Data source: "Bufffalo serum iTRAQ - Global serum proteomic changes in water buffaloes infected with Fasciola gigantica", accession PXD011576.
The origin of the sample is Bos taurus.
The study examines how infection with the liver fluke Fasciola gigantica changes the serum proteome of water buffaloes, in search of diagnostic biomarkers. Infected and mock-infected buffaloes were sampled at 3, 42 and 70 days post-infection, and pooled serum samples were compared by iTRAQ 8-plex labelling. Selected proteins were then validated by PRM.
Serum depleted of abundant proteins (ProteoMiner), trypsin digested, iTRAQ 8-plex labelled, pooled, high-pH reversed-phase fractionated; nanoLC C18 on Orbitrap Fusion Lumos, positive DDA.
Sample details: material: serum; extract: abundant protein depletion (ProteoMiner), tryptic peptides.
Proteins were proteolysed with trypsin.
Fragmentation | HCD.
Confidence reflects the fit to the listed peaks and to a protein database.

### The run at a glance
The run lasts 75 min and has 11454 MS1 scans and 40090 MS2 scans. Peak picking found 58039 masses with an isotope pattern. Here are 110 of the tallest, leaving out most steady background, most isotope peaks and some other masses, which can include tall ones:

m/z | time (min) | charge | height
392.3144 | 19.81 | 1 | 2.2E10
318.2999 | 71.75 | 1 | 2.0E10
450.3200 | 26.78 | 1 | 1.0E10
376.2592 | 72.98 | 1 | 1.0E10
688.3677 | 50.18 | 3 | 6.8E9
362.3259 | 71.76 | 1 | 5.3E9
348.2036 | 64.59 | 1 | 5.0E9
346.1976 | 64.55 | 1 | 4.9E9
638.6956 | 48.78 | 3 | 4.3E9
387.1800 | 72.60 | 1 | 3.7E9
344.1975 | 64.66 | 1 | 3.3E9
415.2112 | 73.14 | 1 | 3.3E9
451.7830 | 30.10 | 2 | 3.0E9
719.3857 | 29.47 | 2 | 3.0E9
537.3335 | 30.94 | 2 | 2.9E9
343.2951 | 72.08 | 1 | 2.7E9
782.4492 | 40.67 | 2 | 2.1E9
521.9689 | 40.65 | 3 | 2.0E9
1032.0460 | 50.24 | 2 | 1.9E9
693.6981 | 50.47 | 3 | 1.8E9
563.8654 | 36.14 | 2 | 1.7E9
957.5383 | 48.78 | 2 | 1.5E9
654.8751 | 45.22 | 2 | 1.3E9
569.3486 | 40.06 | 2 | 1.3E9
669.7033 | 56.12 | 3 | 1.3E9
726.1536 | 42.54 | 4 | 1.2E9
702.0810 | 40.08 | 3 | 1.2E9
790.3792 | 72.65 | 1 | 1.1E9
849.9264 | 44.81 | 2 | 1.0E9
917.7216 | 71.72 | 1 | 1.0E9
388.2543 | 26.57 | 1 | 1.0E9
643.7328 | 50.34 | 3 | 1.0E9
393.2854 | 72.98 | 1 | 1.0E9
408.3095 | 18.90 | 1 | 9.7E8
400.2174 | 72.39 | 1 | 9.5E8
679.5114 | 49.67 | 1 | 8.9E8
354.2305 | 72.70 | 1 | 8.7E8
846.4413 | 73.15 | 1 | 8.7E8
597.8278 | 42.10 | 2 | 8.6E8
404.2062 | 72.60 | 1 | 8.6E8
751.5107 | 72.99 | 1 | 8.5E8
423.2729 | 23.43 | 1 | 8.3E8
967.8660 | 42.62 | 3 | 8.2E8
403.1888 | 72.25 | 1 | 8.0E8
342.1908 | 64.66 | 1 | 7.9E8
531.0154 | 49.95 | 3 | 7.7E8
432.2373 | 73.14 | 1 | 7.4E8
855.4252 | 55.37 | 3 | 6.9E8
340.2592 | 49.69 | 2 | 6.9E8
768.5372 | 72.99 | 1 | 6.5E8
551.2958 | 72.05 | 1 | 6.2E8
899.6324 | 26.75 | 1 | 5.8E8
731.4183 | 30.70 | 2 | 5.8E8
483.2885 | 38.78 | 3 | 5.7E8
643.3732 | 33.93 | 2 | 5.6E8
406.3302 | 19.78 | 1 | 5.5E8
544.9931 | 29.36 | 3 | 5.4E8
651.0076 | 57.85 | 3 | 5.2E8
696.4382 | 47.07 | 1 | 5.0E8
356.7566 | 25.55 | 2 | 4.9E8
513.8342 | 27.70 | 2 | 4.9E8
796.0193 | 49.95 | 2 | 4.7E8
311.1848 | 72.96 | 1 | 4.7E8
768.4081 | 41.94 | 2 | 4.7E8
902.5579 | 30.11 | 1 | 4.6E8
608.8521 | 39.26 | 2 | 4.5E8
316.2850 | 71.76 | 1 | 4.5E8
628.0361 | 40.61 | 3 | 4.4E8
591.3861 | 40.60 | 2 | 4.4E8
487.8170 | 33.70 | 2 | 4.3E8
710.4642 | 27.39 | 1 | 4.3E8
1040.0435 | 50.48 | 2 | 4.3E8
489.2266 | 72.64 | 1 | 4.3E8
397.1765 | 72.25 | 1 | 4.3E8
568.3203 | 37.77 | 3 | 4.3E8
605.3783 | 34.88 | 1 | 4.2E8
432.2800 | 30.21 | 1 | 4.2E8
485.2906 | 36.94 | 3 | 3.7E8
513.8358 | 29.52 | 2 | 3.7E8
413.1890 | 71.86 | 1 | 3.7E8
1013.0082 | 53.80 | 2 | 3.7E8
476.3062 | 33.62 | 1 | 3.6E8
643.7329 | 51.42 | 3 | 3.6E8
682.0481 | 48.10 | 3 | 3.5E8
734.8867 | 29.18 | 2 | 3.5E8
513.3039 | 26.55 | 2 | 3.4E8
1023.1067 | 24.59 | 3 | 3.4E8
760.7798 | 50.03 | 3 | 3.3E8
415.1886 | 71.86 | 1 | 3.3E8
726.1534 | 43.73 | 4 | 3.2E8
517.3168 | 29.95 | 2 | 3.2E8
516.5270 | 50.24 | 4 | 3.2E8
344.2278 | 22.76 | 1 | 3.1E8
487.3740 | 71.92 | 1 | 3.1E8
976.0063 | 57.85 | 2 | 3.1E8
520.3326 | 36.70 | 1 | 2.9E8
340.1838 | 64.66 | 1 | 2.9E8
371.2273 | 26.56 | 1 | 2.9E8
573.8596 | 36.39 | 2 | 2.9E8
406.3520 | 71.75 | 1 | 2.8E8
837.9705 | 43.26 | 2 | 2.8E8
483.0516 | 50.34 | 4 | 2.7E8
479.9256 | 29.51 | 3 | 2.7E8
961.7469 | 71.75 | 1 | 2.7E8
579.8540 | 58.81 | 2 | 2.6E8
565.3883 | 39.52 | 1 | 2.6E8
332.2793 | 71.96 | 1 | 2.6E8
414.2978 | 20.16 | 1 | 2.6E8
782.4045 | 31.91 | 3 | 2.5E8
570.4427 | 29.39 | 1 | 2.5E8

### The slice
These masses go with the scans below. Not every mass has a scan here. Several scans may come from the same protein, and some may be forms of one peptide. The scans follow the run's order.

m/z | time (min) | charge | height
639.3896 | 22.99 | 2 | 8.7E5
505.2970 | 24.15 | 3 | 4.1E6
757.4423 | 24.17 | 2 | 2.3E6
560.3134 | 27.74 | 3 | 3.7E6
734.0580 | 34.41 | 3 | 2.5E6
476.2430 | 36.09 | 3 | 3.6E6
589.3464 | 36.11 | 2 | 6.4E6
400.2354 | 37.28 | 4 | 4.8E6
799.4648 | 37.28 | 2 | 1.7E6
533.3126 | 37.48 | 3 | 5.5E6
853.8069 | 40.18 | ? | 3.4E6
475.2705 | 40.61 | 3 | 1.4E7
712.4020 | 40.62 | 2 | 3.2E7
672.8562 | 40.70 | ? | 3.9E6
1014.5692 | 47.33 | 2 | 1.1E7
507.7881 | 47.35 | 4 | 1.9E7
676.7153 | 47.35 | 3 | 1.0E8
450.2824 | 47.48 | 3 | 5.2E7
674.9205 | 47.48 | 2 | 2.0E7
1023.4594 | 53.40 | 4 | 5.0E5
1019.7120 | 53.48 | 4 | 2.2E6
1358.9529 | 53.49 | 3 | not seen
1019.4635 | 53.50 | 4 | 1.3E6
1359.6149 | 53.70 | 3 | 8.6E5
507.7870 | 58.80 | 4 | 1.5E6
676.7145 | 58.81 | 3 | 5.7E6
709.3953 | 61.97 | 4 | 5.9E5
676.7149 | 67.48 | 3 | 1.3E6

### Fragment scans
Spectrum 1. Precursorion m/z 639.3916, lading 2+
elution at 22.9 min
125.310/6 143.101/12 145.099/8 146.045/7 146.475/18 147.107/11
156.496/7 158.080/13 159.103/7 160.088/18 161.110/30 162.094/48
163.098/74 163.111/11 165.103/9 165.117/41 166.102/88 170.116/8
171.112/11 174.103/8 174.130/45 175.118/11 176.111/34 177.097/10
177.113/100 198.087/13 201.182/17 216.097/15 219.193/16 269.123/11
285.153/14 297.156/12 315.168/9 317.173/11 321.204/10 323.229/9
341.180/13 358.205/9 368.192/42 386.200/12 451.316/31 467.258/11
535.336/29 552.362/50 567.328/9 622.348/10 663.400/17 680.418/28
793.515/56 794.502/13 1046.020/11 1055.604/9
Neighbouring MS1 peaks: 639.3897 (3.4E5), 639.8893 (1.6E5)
Peptide: VANTVIQTK(+304.21)
Certainty: 99%
Source protein: Inter-alpha-trypsin inhibitor heavy chain 2 (ITIH2, A0AAA9RW75, Bos taurus)
Fragment annotation:
b2: 171.112
b3: 285.153
a4: 358.205
b4-H2O: 368.192
b4: 386.200
y1: 451.316
b5-H2O: 467.258
y2-NH3: 535.336
y2: 552.362
y3-NH3: 663.400
y3: 680.418

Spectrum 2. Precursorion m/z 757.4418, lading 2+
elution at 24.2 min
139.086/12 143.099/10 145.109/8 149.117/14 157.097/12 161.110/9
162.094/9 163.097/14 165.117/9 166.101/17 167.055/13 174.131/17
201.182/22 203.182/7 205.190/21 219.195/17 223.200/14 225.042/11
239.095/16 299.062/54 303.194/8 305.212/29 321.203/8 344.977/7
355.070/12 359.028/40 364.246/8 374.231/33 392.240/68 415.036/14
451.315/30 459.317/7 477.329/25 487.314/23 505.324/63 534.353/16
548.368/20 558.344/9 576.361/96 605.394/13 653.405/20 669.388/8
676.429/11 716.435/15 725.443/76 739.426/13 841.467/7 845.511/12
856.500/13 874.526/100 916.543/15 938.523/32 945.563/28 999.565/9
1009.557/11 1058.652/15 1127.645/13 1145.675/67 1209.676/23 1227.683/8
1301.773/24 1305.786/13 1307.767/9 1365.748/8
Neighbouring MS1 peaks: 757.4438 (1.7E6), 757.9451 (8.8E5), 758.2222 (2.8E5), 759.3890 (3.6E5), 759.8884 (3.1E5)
Peptide: (+304.21)-SLAPTAAM(+15.99)K(+304.21)
Certainty: 99%
Source protein: Inter-alpha-trypsin inhibitor heavy chain 2 (ITIH2, A0AAA9RW75, Bos taurus)
Fragment annotation:
tag ion: 305.212
a1: 364.246
b1: 392.240
y1: 451.315
a2: 477.329
b2-H2O: 487.314
b2: 505.324
y2-CH4SO: 534.353
a3: 548.368
b3-H2O: 558.344
b3: 576.361
y3: 669.388
y4-CH4SO: 676.429
precursor-CH4SO++: 725.443
y5: 841.467
y6-CH4SO: 874.526
b7: 916.543
y6: 938.523
y7-CH4SO: 945.563
b8-CH4SO: 999.565
y7: 1009.557

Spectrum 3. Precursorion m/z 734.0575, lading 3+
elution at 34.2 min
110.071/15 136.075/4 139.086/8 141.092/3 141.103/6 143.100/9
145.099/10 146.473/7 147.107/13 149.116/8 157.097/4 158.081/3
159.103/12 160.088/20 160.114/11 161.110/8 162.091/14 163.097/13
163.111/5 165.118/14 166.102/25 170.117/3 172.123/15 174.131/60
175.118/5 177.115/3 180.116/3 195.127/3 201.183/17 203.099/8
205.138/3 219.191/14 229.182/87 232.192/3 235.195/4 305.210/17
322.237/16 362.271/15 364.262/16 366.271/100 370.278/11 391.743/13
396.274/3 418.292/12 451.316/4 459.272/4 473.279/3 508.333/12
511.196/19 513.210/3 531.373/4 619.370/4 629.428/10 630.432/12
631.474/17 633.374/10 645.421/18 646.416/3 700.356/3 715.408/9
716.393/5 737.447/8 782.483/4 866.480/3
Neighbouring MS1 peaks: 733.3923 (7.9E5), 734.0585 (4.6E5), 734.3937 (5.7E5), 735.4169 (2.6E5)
Peptide: (+304.21)-LINHYM(+15.99)NQETQGK(+304.21)
Certainty: 90%
Source protein: SERPINA10 protein (SERPINA10, A5PJ69, Bos taurus)
Fragment annotation:
immonium H: 110.071
immonium Y: 136.075
tag ion: 305.210
b4++: 391.743
b1: 418.292
y1: 451.316
b5++: 473.279
y2: 508.333
b2: 531.373
y3-NH3: 619.370
b3: 645.421
y4: 737.447
b4: 782.483
y5: 866.480

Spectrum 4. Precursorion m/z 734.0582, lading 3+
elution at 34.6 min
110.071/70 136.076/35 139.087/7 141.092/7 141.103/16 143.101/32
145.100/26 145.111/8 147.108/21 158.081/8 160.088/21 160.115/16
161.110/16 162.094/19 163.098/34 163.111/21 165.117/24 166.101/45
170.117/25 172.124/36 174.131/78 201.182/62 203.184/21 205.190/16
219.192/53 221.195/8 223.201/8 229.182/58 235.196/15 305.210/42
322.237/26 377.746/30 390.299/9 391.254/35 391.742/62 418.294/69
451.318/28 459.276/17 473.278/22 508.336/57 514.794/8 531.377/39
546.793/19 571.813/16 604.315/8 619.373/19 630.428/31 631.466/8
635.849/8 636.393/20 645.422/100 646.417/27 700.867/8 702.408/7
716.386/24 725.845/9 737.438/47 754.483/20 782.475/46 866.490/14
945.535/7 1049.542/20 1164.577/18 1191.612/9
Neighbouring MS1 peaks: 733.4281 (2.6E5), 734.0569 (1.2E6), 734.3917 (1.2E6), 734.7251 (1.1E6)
Same precursor as scan 3 and at about the same time. Shared peaks include scan 3's b3, b4, b4++, b5++, y1, y2, y4 and y5.
Peptide: (+304.21)-LINHYM(+15.99)NQETQGK(+304.21)
Certainty: 99%
Source protein: SERPINA10 protein (SERPINA10, A5PJ69, Bos taurus)
Fragment annotation:
immonium H: 110.071
immonium Y: 136.076
tag ion: 305.210
a1: 390.299
b4++: 391.742
b1: 418.294
y1: 451.318
b5++: 473.278
y2: 508.336
b2: 531.377
b6++: 546.793
y3-NH3: 619.373
y3: 636.393
b3: 645.422
y4: 737.438
a4: 754.483
b4: 782.475
y5: 866.490
b5: 945.535
y8-CH4SO: 1191.612

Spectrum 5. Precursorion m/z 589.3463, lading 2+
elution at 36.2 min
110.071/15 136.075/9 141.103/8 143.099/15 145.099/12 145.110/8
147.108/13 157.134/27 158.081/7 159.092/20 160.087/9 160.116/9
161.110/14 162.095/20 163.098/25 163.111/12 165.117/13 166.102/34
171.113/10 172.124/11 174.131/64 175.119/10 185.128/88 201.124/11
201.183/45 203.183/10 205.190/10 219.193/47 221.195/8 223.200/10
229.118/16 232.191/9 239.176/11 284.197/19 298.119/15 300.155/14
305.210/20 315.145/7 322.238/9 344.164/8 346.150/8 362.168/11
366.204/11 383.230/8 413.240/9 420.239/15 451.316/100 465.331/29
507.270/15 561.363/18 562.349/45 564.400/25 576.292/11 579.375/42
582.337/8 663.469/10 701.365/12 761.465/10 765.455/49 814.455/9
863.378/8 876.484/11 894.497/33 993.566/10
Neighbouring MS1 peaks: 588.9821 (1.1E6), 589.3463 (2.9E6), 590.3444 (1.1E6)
Peptide: not identified

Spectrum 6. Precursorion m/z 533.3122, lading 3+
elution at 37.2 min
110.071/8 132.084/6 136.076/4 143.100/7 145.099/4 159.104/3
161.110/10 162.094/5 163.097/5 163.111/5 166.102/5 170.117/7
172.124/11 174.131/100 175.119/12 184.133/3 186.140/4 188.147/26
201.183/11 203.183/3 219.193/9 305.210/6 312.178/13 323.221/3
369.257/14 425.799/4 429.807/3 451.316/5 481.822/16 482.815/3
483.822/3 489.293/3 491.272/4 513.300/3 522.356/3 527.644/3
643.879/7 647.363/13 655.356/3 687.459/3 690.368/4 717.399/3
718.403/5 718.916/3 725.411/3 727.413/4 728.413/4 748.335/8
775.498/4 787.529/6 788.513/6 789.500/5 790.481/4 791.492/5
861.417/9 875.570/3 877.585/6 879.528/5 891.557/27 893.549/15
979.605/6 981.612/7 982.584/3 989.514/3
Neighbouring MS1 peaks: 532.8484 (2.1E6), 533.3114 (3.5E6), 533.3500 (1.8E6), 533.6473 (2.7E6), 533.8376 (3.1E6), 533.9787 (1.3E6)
Peptide: (+304.21)-K(+304.21)LGSYEHR
Certainty: 90%
Source protein: Inter-alpha-trypsin inhibitor heavy chain 2 (ITIH2, A0AAA9RW75, Bos taurus)
Fragment annotation:
immonium H: 110.071
immonium Y: 136.076
y1: 175.119
tag ion: 305.210
y2: 312.178
b1++: 369.257
b2++: 425.799
precursor-NH3+++: 527.644
b6++: 643.879
y6: 748.335
y7: 861.417

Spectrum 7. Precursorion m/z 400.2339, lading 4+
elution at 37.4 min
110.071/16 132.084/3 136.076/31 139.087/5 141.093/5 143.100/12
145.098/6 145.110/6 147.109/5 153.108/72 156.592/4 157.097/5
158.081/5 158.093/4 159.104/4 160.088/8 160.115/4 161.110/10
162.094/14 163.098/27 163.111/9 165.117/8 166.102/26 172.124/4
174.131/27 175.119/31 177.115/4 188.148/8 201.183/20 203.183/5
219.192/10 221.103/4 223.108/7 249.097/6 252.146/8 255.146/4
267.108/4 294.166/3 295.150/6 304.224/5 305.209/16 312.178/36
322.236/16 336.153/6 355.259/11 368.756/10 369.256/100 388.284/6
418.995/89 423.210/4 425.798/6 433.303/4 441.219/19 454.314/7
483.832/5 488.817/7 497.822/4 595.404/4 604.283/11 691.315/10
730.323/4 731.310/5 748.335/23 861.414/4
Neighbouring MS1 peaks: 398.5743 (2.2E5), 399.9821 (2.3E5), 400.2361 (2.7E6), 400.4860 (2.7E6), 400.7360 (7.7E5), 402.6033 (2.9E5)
Same neutral mass as scan 6, at another charge and at about the same time. Shared peaks include that scan's b1++, b2++, y1, y2, y6 and y7.
Peptide: (+304.21)-K(+304.21)LGSYEHR
Certainty: 99%
Source protein: Inter-alpha-trypsin inhibitor heavy chain 2 (ITIH2, A0AAA9RW75, Bos taurus)
Fragment annotation:
immonium H: 110.071
immonium Y: 136.076
y2++: 156.592
y1-NH3: 158.093
y1: 175.119
y2-H2O: 294.166
y2-NH3: 295.150
y2: 312.178
b1++: 369.256
y3-H2O: 423.210
b2++: 425.798
y3: 441.219
b3++: 454.314
y4: 604.283
y5: 691.315
y6-H2O: 730.323
y6-NH3: 731.310
y6: 748.335
y7: 861.414

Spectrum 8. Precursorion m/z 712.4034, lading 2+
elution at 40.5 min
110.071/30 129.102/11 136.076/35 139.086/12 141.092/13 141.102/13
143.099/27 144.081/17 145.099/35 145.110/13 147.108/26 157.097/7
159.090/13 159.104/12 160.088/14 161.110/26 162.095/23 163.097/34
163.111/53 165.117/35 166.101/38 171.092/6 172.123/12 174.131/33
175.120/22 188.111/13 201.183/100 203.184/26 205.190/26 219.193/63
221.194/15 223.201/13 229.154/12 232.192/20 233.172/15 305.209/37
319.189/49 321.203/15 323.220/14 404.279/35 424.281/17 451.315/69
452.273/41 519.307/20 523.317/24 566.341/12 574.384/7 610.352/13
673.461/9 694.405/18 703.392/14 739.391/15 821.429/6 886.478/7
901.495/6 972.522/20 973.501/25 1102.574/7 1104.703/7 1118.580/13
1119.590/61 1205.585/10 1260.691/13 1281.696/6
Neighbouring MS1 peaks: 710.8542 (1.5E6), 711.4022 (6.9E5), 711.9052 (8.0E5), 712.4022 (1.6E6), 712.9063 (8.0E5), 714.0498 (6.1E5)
Peptide: (+304.21)-FASTFDK(+304.21)
Certainty: 90%
Source protein: SERPINA10 protein (SERPINA10, A5PJ69, Bos taurus)
Fragment annotation:
tag ion: 305.209
a1: 424.281
y1: 451.315
b1: 452.273
b2: 523.317
y2: 566.341
b3: 610.352
precursor-H2O++: 703.392
y5: 901.495
y6: 972.522
b6: 973.501

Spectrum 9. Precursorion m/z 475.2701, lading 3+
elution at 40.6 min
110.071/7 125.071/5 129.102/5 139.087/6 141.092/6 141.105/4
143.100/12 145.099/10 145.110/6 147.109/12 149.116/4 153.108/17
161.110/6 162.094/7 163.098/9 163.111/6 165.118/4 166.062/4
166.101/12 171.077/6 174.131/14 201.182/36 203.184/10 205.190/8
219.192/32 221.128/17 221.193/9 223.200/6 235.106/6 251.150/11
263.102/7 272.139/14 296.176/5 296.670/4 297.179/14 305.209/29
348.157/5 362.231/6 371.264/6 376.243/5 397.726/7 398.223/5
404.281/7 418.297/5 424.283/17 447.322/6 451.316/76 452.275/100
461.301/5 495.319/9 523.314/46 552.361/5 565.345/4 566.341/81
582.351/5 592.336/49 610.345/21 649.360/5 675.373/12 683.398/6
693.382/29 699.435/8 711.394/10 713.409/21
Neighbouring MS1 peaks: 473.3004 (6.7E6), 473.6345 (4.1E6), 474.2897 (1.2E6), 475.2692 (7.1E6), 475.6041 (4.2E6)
Same neutral mass as scan 8, at another charge and at about the same time. Shared peaks include that scan's b1, b2, b3, y1 and y2.
Peptide: (+304.21)-FASTFDK(+304.21)
Certainty: 99%
Source protein: SERPINA10 protein (SERPINA10, A5PJ69, Bos taurus)
Fragment annotation:
int FD-CO: 235.106
int FD: 263.102
tag ion: 305.209
a1: 424.283
y1: 451.316
b1: 452.275
a2: 495.319
b2: 523.314
y2: 566.341
a3: 582.351
b3-H2O: 592.336
b3: 610.345
a4: 683.398
b4-H2O: 693.382
b4: 711.394
y3: 713.409

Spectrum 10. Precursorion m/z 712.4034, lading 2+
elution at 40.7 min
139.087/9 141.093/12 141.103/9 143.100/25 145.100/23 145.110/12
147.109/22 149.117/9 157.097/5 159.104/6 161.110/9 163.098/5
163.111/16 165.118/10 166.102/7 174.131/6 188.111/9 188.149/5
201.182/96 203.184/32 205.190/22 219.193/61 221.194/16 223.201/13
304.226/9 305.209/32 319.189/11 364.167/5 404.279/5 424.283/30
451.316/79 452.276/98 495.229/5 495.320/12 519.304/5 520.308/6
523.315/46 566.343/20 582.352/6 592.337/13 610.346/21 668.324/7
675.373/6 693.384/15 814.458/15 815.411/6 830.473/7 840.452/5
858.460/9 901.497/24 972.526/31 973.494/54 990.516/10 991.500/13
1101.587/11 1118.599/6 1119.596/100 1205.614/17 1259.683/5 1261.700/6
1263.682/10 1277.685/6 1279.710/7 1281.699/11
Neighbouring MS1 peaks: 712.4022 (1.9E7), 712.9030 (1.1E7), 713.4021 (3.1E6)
Same precursor as scan 8 and at about the same time. Shared peaks include that scan's b1, b2, b3, b6, y1, y2, y5 and y6.
Peptide: (+304.21)-FASTFDK(+304.21)
Certainty: 90%
Source protein: SERPINA10 protein (SERPINA10, A5PJ69, Bos taurus)
Fragment annotation:
tag ion: 305.209
a1: 424.283
y1: 451.316
b1: 452.276
a2: 495.320
b2: 523.315
y2: 566.343
a3: 582.352
b3-H2O: 592.337
b3: 610.346
b4-H2O: 693.384
y4: 814.458
a5: 830.473
b5-H2O: 840.452
b5: 858.460
y5: 901.497
y6: 972.526
b6: 973.494

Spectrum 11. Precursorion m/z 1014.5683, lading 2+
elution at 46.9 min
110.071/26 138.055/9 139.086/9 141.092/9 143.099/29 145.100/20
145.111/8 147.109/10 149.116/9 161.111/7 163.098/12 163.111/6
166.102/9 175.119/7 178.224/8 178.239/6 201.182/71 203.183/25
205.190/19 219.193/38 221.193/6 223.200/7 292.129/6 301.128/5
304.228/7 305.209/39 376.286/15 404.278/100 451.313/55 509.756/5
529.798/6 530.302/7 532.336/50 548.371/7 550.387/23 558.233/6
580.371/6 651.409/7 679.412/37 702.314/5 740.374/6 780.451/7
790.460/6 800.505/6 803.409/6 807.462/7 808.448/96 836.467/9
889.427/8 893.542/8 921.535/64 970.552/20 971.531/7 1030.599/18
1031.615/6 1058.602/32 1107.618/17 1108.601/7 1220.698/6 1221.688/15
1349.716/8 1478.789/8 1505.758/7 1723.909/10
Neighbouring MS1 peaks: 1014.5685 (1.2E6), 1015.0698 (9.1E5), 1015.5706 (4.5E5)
Peptide: (+304.21)-VQFELHYQEVK(+304.21)
Certainty: 99%
Source protein: Inter-alpha-trypsin inhibitor heavy chain 2 (ITIH2, A0AAA9RW75, Bos taurus)
Fragment annotation:
immonium H: 110.071
int YQ: 292.129
int HY: 301.128
a1: 376.286
b1: 404.278
y1: 451.313
b6++: 529.798
b6++ M+1: 530.302
b2: 532.336
y2: 550.387
int HYQE: 558.233
a3: 651.409
b3: 679.412
a4: 780.451
y4-NH3: 790.460
b4: 808.448
a5: 893.542
b5: 921.535
y5: 970.552
a6: 1030.599
b6: 1058.602
y6: 1107.618
y7: 1220.698
b8: 1349.716
y9-H2O: 1478.789

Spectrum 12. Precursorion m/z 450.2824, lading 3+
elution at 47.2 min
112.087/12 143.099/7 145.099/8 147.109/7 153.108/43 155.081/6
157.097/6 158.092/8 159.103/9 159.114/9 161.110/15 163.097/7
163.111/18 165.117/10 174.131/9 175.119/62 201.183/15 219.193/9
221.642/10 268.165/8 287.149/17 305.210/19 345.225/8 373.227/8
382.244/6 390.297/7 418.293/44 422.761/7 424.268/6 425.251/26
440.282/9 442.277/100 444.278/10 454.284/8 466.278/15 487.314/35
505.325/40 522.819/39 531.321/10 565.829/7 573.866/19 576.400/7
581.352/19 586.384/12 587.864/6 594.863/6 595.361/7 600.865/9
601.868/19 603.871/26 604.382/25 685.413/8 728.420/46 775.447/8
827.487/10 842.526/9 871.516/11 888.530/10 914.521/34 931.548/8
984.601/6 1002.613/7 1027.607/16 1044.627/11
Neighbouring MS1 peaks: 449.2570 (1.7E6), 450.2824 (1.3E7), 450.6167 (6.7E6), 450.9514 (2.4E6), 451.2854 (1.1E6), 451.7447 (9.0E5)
Peptide: (+304.21)-ISVFRPGLR
Certainty: 99%
Source protein: Single-stranded DNA-binding protein, mitochondrial (SSBP1, Q32PB0, Bos taurus)
Fragment annotation:
immonium R-NH3: 112.087
int PG: 155.081
y1-NH3: 158.092
y1: 175.119
y4++: 221.642
int PGL: 268.165
tag ion: 305.210
y3: 345.225
y6++: 373.227
a1: 390.297
b1: 418.293
y7++: 422.761
y4-H2O: 424.268
y4-NH3: 425.251
y4: 442.277
precursor-H2O+++: 444.278
b5++: 454.284
y8++: 466.278
b2-H2O: 487.314
b2: 505.325
b7++: 531.321
a3: 576.400
y5-NH3: 581.352
b3-H2O: 586.384
b8++: 587.864
y6-NH3: 728.420
y7-NH3: 827.487
y8-NH3: 914.521
y8: 931.548

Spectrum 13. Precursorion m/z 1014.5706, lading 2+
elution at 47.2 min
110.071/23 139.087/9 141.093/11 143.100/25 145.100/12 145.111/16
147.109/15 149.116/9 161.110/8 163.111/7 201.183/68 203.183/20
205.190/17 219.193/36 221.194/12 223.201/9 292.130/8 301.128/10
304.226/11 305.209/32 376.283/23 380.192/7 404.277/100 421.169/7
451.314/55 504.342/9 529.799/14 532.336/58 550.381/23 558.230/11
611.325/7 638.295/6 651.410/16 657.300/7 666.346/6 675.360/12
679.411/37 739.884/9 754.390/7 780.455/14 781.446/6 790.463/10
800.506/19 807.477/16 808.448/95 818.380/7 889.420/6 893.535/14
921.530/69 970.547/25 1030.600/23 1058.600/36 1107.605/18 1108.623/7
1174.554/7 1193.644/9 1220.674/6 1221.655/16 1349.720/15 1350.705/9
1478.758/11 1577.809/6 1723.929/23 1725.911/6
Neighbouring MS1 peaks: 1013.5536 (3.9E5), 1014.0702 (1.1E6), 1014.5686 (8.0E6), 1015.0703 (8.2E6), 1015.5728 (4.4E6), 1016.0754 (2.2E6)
The same precursor as scan 11 and at about the same time. Recurring here: scan 11's b6, b6++, b8, y1, y2, y5, y6 and y7.
Peptide: (+304.21)-VQFELHYQEVK(+304.21)
Certainty: 99%
Source protein: Inter-alpha-trypsin inhibitor heavy chain 2 (ITIH2, A0AAA9RW75, Bos taurus)
Fragment annotation:
immonium H: 110.071
int YQ: 292.130
int HY: 301.128
tag ion: 305.209
a1: 376.283
int ELH: 380.192
b1: 404.277
int YQE: 421.169
y1: 451.314
a2: 504.342
b6++: 529.799
b2: 532.336
y2: 550.381
int HYQE: 558.230
b7++: 611.325
a3: 651.410
b8-H2O++: 666.346
b8++: 675.360
b3: 679.411
b9++: 739.884
a4: 780.455
y4-NH3: 790.463
y4: 807.477
b4: 808.448
a5: 893.535
b5: 921.530
y5: 970.547
a6: 1030.600
b6: 1058.600
y6: 1107.605
y7: 1220.674
b7: 1221.655
b8: 1349.720
b9: 1478.758
b10: 1577.809

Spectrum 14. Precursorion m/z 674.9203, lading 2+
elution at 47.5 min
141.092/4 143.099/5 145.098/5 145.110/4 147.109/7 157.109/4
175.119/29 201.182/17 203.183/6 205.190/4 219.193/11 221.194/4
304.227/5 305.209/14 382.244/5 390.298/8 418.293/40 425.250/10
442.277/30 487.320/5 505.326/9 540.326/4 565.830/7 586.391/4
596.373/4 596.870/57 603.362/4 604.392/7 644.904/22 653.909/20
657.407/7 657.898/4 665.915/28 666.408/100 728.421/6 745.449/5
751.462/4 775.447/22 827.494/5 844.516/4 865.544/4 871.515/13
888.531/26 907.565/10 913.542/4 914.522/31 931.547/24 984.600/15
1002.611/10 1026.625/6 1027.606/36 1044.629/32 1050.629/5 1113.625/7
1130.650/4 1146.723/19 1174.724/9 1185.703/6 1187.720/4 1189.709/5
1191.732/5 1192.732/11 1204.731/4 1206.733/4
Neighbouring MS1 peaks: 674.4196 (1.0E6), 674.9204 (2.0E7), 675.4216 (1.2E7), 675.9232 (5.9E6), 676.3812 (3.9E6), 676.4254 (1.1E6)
The same neutral mass as scan 12, at another charge and at about the same time. Recurring here: that scan's b1, b2, y1, y4 and y8.
Peptide: (+304.21)-ISVFRPGLR
Certainty: 99%
Source protein: Single-stranded DNA-binding protein, mitochondrial (SSBP1, Q32PB0, Bos taurus)
Fragment annotation:
y1-H2O: 157.109
y1: 175.119
a1: 390.298
b1: 418.293
y4-NH3: 425.250
y4: 442.277
b2-H2O: 487.320
b2: 505.326
b3-H2O: 586.391
b3: 604.392
precursor-H2O++: 665.915
precursor-NH3++: 666.408
y6-NH3: 728.421
y6: 745.449
b4: 751.462
y7-NH3: 827.494
y7: 844.516
b5: 907.565
y8-H2O: 913.542
y8-NH3: 914.522
y8: 931.547
a8: 1146.723
b8: 1174.724

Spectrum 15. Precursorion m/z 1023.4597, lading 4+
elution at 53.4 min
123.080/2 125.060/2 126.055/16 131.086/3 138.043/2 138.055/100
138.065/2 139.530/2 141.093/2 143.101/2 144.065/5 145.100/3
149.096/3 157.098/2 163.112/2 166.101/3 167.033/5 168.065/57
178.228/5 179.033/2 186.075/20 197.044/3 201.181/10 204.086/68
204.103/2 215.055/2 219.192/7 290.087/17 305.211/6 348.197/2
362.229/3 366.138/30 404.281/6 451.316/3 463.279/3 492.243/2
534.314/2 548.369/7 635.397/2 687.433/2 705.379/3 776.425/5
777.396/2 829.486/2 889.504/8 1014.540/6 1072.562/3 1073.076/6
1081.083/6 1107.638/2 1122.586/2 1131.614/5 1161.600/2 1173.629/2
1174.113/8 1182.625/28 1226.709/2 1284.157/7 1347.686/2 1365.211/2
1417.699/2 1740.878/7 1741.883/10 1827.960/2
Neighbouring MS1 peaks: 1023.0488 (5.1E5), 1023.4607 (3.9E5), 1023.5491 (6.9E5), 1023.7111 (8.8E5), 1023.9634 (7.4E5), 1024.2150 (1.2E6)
Peptide: (+304.21)-GTAGNALIEGASQLVGEN(+1929.67)R
Certainty: 90%
Source protein: Fibrinogen beta chain (FGB, P02676, Bos taurus)
Fragment annotation:
oxonium HexNAc fragment: 138.055
oxonium HexNAc fragment: 144.065
oxonium HexNAc-2H2O: 168.065
oxonium HexNAc-H2O: 186.075
oxonium HexNAc: 204.086
oxonium NeuGc-H2O: 290.087
tag ion: 305.211
b1: 362.229
oxonium HexHexNAc: 366.138
b2: 463.279
b3: 534.314
b5: 705.379
b6: 776.425
y15-NH3++: 777.396
b7: 889.504
Y0++: 1081.083
b9: 1131.614
Y1++: 1182.625
Y2++: 1284.157
Y3++: 1365.211

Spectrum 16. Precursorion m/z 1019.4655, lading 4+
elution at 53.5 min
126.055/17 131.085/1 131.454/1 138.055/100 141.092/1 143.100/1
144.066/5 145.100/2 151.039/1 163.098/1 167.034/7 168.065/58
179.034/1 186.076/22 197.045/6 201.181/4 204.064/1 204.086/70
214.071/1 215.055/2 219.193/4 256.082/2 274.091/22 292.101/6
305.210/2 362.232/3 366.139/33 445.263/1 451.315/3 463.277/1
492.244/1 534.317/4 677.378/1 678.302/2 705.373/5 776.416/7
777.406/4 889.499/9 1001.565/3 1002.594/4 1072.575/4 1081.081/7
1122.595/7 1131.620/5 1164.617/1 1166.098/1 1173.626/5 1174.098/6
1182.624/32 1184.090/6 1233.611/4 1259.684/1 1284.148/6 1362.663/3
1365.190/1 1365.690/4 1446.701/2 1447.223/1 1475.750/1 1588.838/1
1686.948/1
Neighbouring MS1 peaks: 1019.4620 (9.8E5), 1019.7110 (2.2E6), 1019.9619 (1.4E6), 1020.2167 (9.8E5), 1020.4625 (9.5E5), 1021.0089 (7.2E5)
Peptide: (+304.21)-GTAGNALIEGASQLVGEN(+1913.68)R
Certainty: 90%
Source protein: Fibrinogen beta chain (FGB, P02676, Bos taurus)
Fragment annotation:
oxonium HexNAc fragment: 138.055
oxonium HexNAc fragment: 144.066
oxonium HexNAc-2H2O: 168.065
oxonium HexNAc-H2O: 186.076
oxonium HexNAc: 204.086
oxonium NeuAc-H2O: 274.091
oxonium NeuAc: 292.101
tag ion: 305.210
b1: 362.232
oxonium HexHexNAc: 366.139
b2-H2O: 445.263
b2: 463.277
b3: 534.317
b5: 705.373
b6: 776.416
y15-NH3++: 777.406
b7: 889.499
b8: 1002.594
Y0++: 1081.081
b9: 1131.620
Y1++: 1182.624
b11: 1259.684
Y2++: 1284.148
Y3++: 1365.190
Y3++ M+1: 1365.690
b15: 1686.948

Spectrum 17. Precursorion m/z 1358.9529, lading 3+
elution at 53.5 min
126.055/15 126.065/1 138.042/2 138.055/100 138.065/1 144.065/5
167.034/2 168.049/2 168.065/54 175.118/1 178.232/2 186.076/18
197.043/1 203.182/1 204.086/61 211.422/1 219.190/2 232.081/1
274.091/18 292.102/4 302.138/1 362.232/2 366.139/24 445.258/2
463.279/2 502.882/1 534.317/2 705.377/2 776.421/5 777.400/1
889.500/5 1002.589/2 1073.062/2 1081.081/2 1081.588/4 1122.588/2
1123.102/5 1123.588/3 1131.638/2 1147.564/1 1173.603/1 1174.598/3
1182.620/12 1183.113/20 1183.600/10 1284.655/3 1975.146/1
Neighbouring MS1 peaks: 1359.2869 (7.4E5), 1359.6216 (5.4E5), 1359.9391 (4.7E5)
Peptide: (+304.21)-GTAGNALIEGASQLVGEN(+1913.68)R
Certainty: 90%
Source protein: Fibrinogen beta chain (FGB, P02676, Bos taurus)
Fragment annotation:
oxonium HexNAc fragment: 138.055
oxonium HexNAc fragment: 144.065
oxonium HexNAc-2H2O: 168.065
y1: 175.118
oxonium HexNAc-H2O: 186.076
oxonium HexNAc: 204.086
oxonium NeuAc-H2O: 274.091
oxonium NeuAc: 292.102
b1: 362.232
oxonium HexHexNAc: 366.139
b2: 463.279
b3: 534.317
b5: 705.377
b6: 776.421
y15-NH3++: 777.400
b7: 889.500
b8: 1002.589
Y0++: 1081.081
Y0++ M+1: 1081.588
b9: 1131.638
Y1++: 1182.620
Y1++ M+1: 1183.113

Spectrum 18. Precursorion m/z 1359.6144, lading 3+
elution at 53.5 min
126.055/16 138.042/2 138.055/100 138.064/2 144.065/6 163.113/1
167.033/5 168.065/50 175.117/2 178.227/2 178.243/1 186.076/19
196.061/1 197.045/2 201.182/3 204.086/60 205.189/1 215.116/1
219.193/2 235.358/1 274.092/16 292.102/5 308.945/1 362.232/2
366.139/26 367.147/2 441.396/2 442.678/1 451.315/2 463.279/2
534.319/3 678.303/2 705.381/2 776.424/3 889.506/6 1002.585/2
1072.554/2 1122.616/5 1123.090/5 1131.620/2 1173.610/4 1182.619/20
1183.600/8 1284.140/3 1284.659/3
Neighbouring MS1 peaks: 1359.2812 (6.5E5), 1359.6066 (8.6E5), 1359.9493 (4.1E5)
Peptide: (+304.21)-GTAGNALIEGASQLVGEN(+1913.68)R isolated at M+2
Certainty: 90%
Source protein: Fibrinogen beta chain (FGB, P02676, Bos taurus)
Fragment annotation:
oxonium HexNAc fragment: 138.055
oxonium HexNAc fragment: 144.065
oxonium HexNAc-2H2O: 168.065
y1: 175.117
oxonium HexNAc-H2O: 186.076
oxonium HexNAc: 204.086
oxonium NeuAc-H2O: 274.092
oxonium NeuAc: 292.102
b1: 362.232
oxonium HexHexNAc: 366.139
b2: 463.279
b3: 534.319
b5: 705.381
b6: 776.424
b7: 889.506
b8: 1002.585
b9: 1131.620
Y1++: 1182.619
Y2++: 1284.140

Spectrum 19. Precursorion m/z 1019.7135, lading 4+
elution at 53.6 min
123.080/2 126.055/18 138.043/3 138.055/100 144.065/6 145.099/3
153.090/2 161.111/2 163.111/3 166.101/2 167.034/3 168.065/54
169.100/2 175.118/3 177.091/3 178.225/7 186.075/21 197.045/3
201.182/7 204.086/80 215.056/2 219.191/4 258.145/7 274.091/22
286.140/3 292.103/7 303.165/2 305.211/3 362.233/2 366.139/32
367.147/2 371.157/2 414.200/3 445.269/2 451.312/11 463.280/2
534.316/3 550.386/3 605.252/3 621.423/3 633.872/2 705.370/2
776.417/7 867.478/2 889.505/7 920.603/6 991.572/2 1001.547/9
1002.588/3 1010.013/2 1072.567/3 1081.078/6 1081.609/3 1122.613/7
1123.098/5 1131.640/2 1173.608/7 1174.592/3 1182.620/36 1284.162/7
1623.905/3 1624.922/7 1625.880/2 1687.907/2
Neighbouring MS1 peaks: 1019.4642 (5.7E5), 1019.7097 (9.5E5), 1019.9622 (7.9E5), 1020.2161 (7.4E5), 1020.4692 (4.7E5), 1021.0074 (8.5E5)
Peptide: (+304.21)-GTAGNALIEGASQLVGEN(+1913.68)R isolated at M+1
Certainty: 90%
Source protein: Fibrinogen beta chain (FGB, P02676, Bos taurus)
Fragment annotation:
oxonium HexNAc fragment: 138.055
oxonium HexNAc fragment: 144.065
oxonium HexNAc-2H2O: 168.065
y1: 175.118
oxonium HexNAc-H2O: 186.075
oxonium HexNAc: 204.086
oxonium NeuAc-H2O: 274.091
int VGE: 286.140
oxonium NeuAc: 292.103
tag ion: 305.211
b1: 362.233
oxonium HexHexNAc: 366.139
b2-H2O: 445.269
b2: 463.280
b3: 534.316
b6: 776.417
b7: 889.505
b8: 1002.588
Y0++: 1081.078
Y1++: 1182.620
Y2++: 1284.162

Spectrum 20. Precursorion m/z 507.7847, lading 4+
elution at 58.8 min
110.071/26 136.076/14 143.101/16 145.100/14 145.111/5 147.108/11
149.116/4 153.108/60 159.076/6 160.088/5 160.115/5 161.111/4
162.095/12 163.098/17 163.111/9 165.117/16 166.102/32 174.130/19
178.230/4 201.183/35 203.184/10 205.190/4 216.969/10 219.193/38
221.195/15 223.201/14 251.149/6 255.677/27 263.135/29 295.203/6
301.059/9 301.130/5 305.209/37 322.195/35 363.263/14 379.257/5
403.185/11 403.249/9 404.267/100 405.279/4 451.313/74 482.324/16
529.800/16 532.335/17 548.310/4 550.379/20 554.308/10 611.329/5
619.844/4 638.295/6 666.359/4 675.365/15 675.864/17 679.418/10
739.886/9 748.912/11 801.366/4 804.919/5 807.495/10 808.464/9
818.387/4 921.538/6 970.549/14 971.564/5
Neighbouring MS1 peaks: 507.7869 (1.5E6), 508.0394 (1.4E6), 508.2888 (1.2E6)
Same neutral mass as scan 11, at another charge, but 12 min later. The peaks in common include that scan's b2, b3, b4, b5, b6++, y1, y2 and y5.
Peptide: (+304.21)-VQFELHYQEVK(+304.21)
Certainty: 90%
Source protein: Inter-alpha-trypsin inhibitor heavy chain 2 (ITIH2, A0AAA9RW75, Bos taurus)
Fragment annotation:
immonium H: 110.071
immonium Y: 136.076
y1: 451.313
b6++: 529.800
b2: 532.335
y2: 550.379
y6++: 554.308
b7++: 611.329
b8-H2O++: 666.359
b8++: 675.365
b8++ M+1: 675.864
b3: 679.418
b9++: 739.886
y9++: 748.912
y4: 807.495
b4: 808.464
b5: 921.538
y5: 970.549

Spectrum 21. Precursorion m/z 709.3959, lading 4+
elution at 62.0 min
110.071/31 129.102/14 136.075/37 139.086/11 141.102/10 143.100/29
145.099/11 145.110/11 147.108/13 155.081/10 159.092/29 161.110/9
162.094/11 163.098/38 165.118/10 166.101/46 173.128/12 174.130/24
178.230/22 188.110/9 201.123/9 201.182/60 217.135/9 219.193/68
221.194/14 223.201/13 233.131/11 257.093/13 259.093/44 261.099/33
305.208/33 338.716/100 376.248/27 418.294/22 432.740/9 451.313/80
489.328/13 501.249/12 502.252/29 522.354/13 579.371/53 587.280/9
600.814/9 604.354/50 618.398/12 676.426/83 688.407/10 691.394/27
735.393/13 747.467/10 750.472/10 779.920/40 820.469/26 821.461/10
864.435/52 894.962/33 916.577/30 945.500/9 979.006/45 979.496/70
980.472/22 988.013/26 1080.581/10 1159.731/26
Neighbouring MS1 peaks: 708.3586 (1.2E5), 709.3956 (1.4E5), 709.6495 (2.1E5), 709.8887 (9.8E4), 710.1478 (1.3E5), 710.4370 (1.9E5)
Peptide: (+304.21)-ALDMEDFK(+304.21)TEVSIAPGAK(+304.21)
Certainty: 99%
Source protein: Inter-alpha-trypsin inhibitor heavy chain 2 (ITIH2, A0AAA9RW75, Bos taurus)
Fragment annotation:
int PG: 155.081
int SI-CO: 173.128
int SI: 201.123
tag ion: 305.208
y4++: 338.716
b1: 376.248
y1: 451.313
b2: 489.328
y2: 522.354
y3: 579.371
b3: 604.354
y4: 676.426
b4: 735.393
y5: 747.467
b8++: 779.920
b5: 864.435
b10++: 894.962
b12-H2O++: 979.006
b12-NH3++: 979.496
b12++: 988.013

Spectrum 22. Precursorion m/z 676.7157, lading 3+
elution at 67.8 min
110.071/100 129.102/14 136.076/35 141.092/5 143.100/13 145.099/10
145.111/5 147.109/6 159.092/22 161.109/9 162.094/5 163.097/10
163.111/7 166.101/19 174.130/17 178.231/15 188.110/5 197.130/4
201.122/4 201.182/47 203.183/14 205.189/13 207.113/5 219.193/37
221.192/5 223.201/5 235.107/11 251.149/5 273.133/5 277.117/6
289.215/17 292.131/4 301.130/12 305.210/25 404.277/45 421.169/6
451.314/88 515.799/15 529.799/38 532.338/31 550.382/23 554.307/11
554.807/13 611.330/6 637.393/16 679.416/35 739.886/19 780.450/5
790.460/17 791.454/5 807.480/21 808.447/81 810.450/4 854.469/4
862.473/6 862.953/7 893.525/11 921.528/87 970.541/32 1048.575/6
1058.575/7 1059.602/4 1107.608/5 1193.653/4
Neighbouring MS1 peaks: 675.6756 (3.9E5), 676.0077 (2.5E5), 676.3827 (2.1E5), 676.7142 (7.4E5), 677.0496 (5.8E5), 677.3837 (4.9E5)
The same neutral mass as scan 13, at another charge, but 21 min later. The peaks in common include scan 13's b6++, b7++, b9++, y1, y2, y4, y5 and y6.
Peptide: (+304.21)-VQFELHYQEVK(+304.21)
Certainty: 99%
Source protein: Inter-alpha-trypsin inhibitor heavy chain 2 (ITIH2, A0AAA9RW75, Bos taurus)
Fragment annotation:
immonium H: 110.071
immonium Y: 136.076
int LH: 251.149
int HY-CO: 273.133
int FE: 277.117
int HY: 301.130
tag ion: 305.210
b1: 404.277
int YQE: 421.169
y1: 451.314
b6++: 529.799
b2: 532.338
y2: 550.382
y6++: 554.307
y6++ M+1: 554.807
b7++: 611.330
b3: 679.416
b9++: 739.886
a4: 780.450
y4-NH3: 790.460
y4: 807.480
b4: 808.447
b5: 921.528
y5: 970.541
b6: 1058.575
y6: 1107.608

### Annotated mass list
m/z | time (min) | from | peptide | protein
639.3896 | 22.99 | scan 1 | VANTVIQTK(+304.21) | ITIH2
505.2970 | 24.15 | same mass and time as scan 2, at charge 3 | (+304.21)-SLAPTAAM(+15.99)K(+304.21) | ITIH2
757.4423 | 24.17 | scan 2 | (+304.21)-SLAPTAAM(+15.99)K(+304.21) | ITIH2
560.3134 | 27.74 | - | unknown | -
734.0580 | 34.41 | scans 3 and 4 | (+304.21)-LINHYM(+15.99)NQETQGK(+304.21) | SERPINA10
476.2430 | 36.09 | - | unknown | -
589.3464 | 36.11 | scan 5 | unknown | -
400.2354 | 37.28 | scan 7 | (+304.21)-K(+304.21)LGSYEHR | ITIH2
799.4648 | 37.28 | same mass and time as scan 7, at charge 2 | (+304.21)-K(+304.21)LGSYEHR | ITIH2
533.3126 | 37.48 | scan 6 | (+304.21)-K(+304.21)LGSYEHR | ITIH2
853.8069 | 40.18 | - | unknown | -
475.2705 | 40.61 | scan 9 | (+304.21)-FASTFDK(+304.21) | SERPINA10
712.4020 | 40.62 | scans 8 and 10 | (+304.21)-FASTFDK(+304.21) | SERPINA10
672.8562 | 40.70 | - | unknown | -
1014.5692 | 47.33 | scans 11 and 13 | (+304.21)-VQFELHYQEVK(+304.21) | ITIH2
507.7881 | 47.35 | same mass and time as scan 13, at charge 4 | (+304.21)-VQFELHYQEVK(+304.21) | ITIH2
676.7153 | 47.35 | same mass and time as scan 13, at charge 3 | (+304.21)-VQFELHYQEVK(+304.21) | ITIH2
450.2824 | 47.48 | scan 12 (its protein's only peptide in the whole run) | (+304.21)-ISVFRPGLR | SSBP1 (rests on one peptide)
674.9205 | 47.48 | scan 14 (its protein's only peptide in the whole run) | (+304.21)-ISVFRPGLR | SSBP1 (rests on one peptide)
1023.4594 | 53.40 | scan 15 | (+304.21)-GTAGNALIEGASQLVGEN(+1929.67)R | FGB
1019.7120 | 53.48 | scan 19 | (+304.21)-GTAGNALIEGASQLVGEN(+1913.68)R isolated at M+1 | FGB
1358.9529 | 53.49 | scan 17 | (+304.21)-GTAGNALIEGASQLVGEN(+1913.68)R | FGB
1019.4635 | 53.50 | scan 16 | (+304.21)-GTAGNALIEGASQLVGEN(+1913.68)R | FGB
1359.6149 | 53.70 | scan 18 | (+304.21)-GTAGNALIEGASQLVGEN(+1913.68)R isolated at M+2 | FGB
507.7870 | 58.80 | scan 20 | (+304.21)-VQFELHYQEVK(+304.21) | ITIH2
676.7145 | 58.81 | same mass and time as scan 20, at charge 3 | (+304.21)-VQFELHYQEVK(+304.21) | ITIH2
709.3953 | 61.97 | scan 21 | (+304.21)-ALDMEDFK(+304.21)TEVSIAPGAK(+304.21) | ITIH2
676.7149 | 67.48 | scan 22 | (+304.21)-VQFELHYQEVK(+304.21) | ITIH2

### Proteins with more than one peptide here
- Scans 1, 2, 6, 7, 11, 13, 20, 21 and 22: 5 peptides of Inter-alpha-trypsin inhibitor heavy chain 2 (ITIH2, A0AAA9RW75, Bos taurus). These scans cover residues 158-166, 232-260, 263-270 and 670-678 of its 1019 residues.
- Scans 3, 4, 8, 9 and 10: 2 peptides of SERPINA10 protein (SERPINA10, A5PJ69, Bos taurus). These scans cover residues 212-224 and 283-289 of its 452 residues.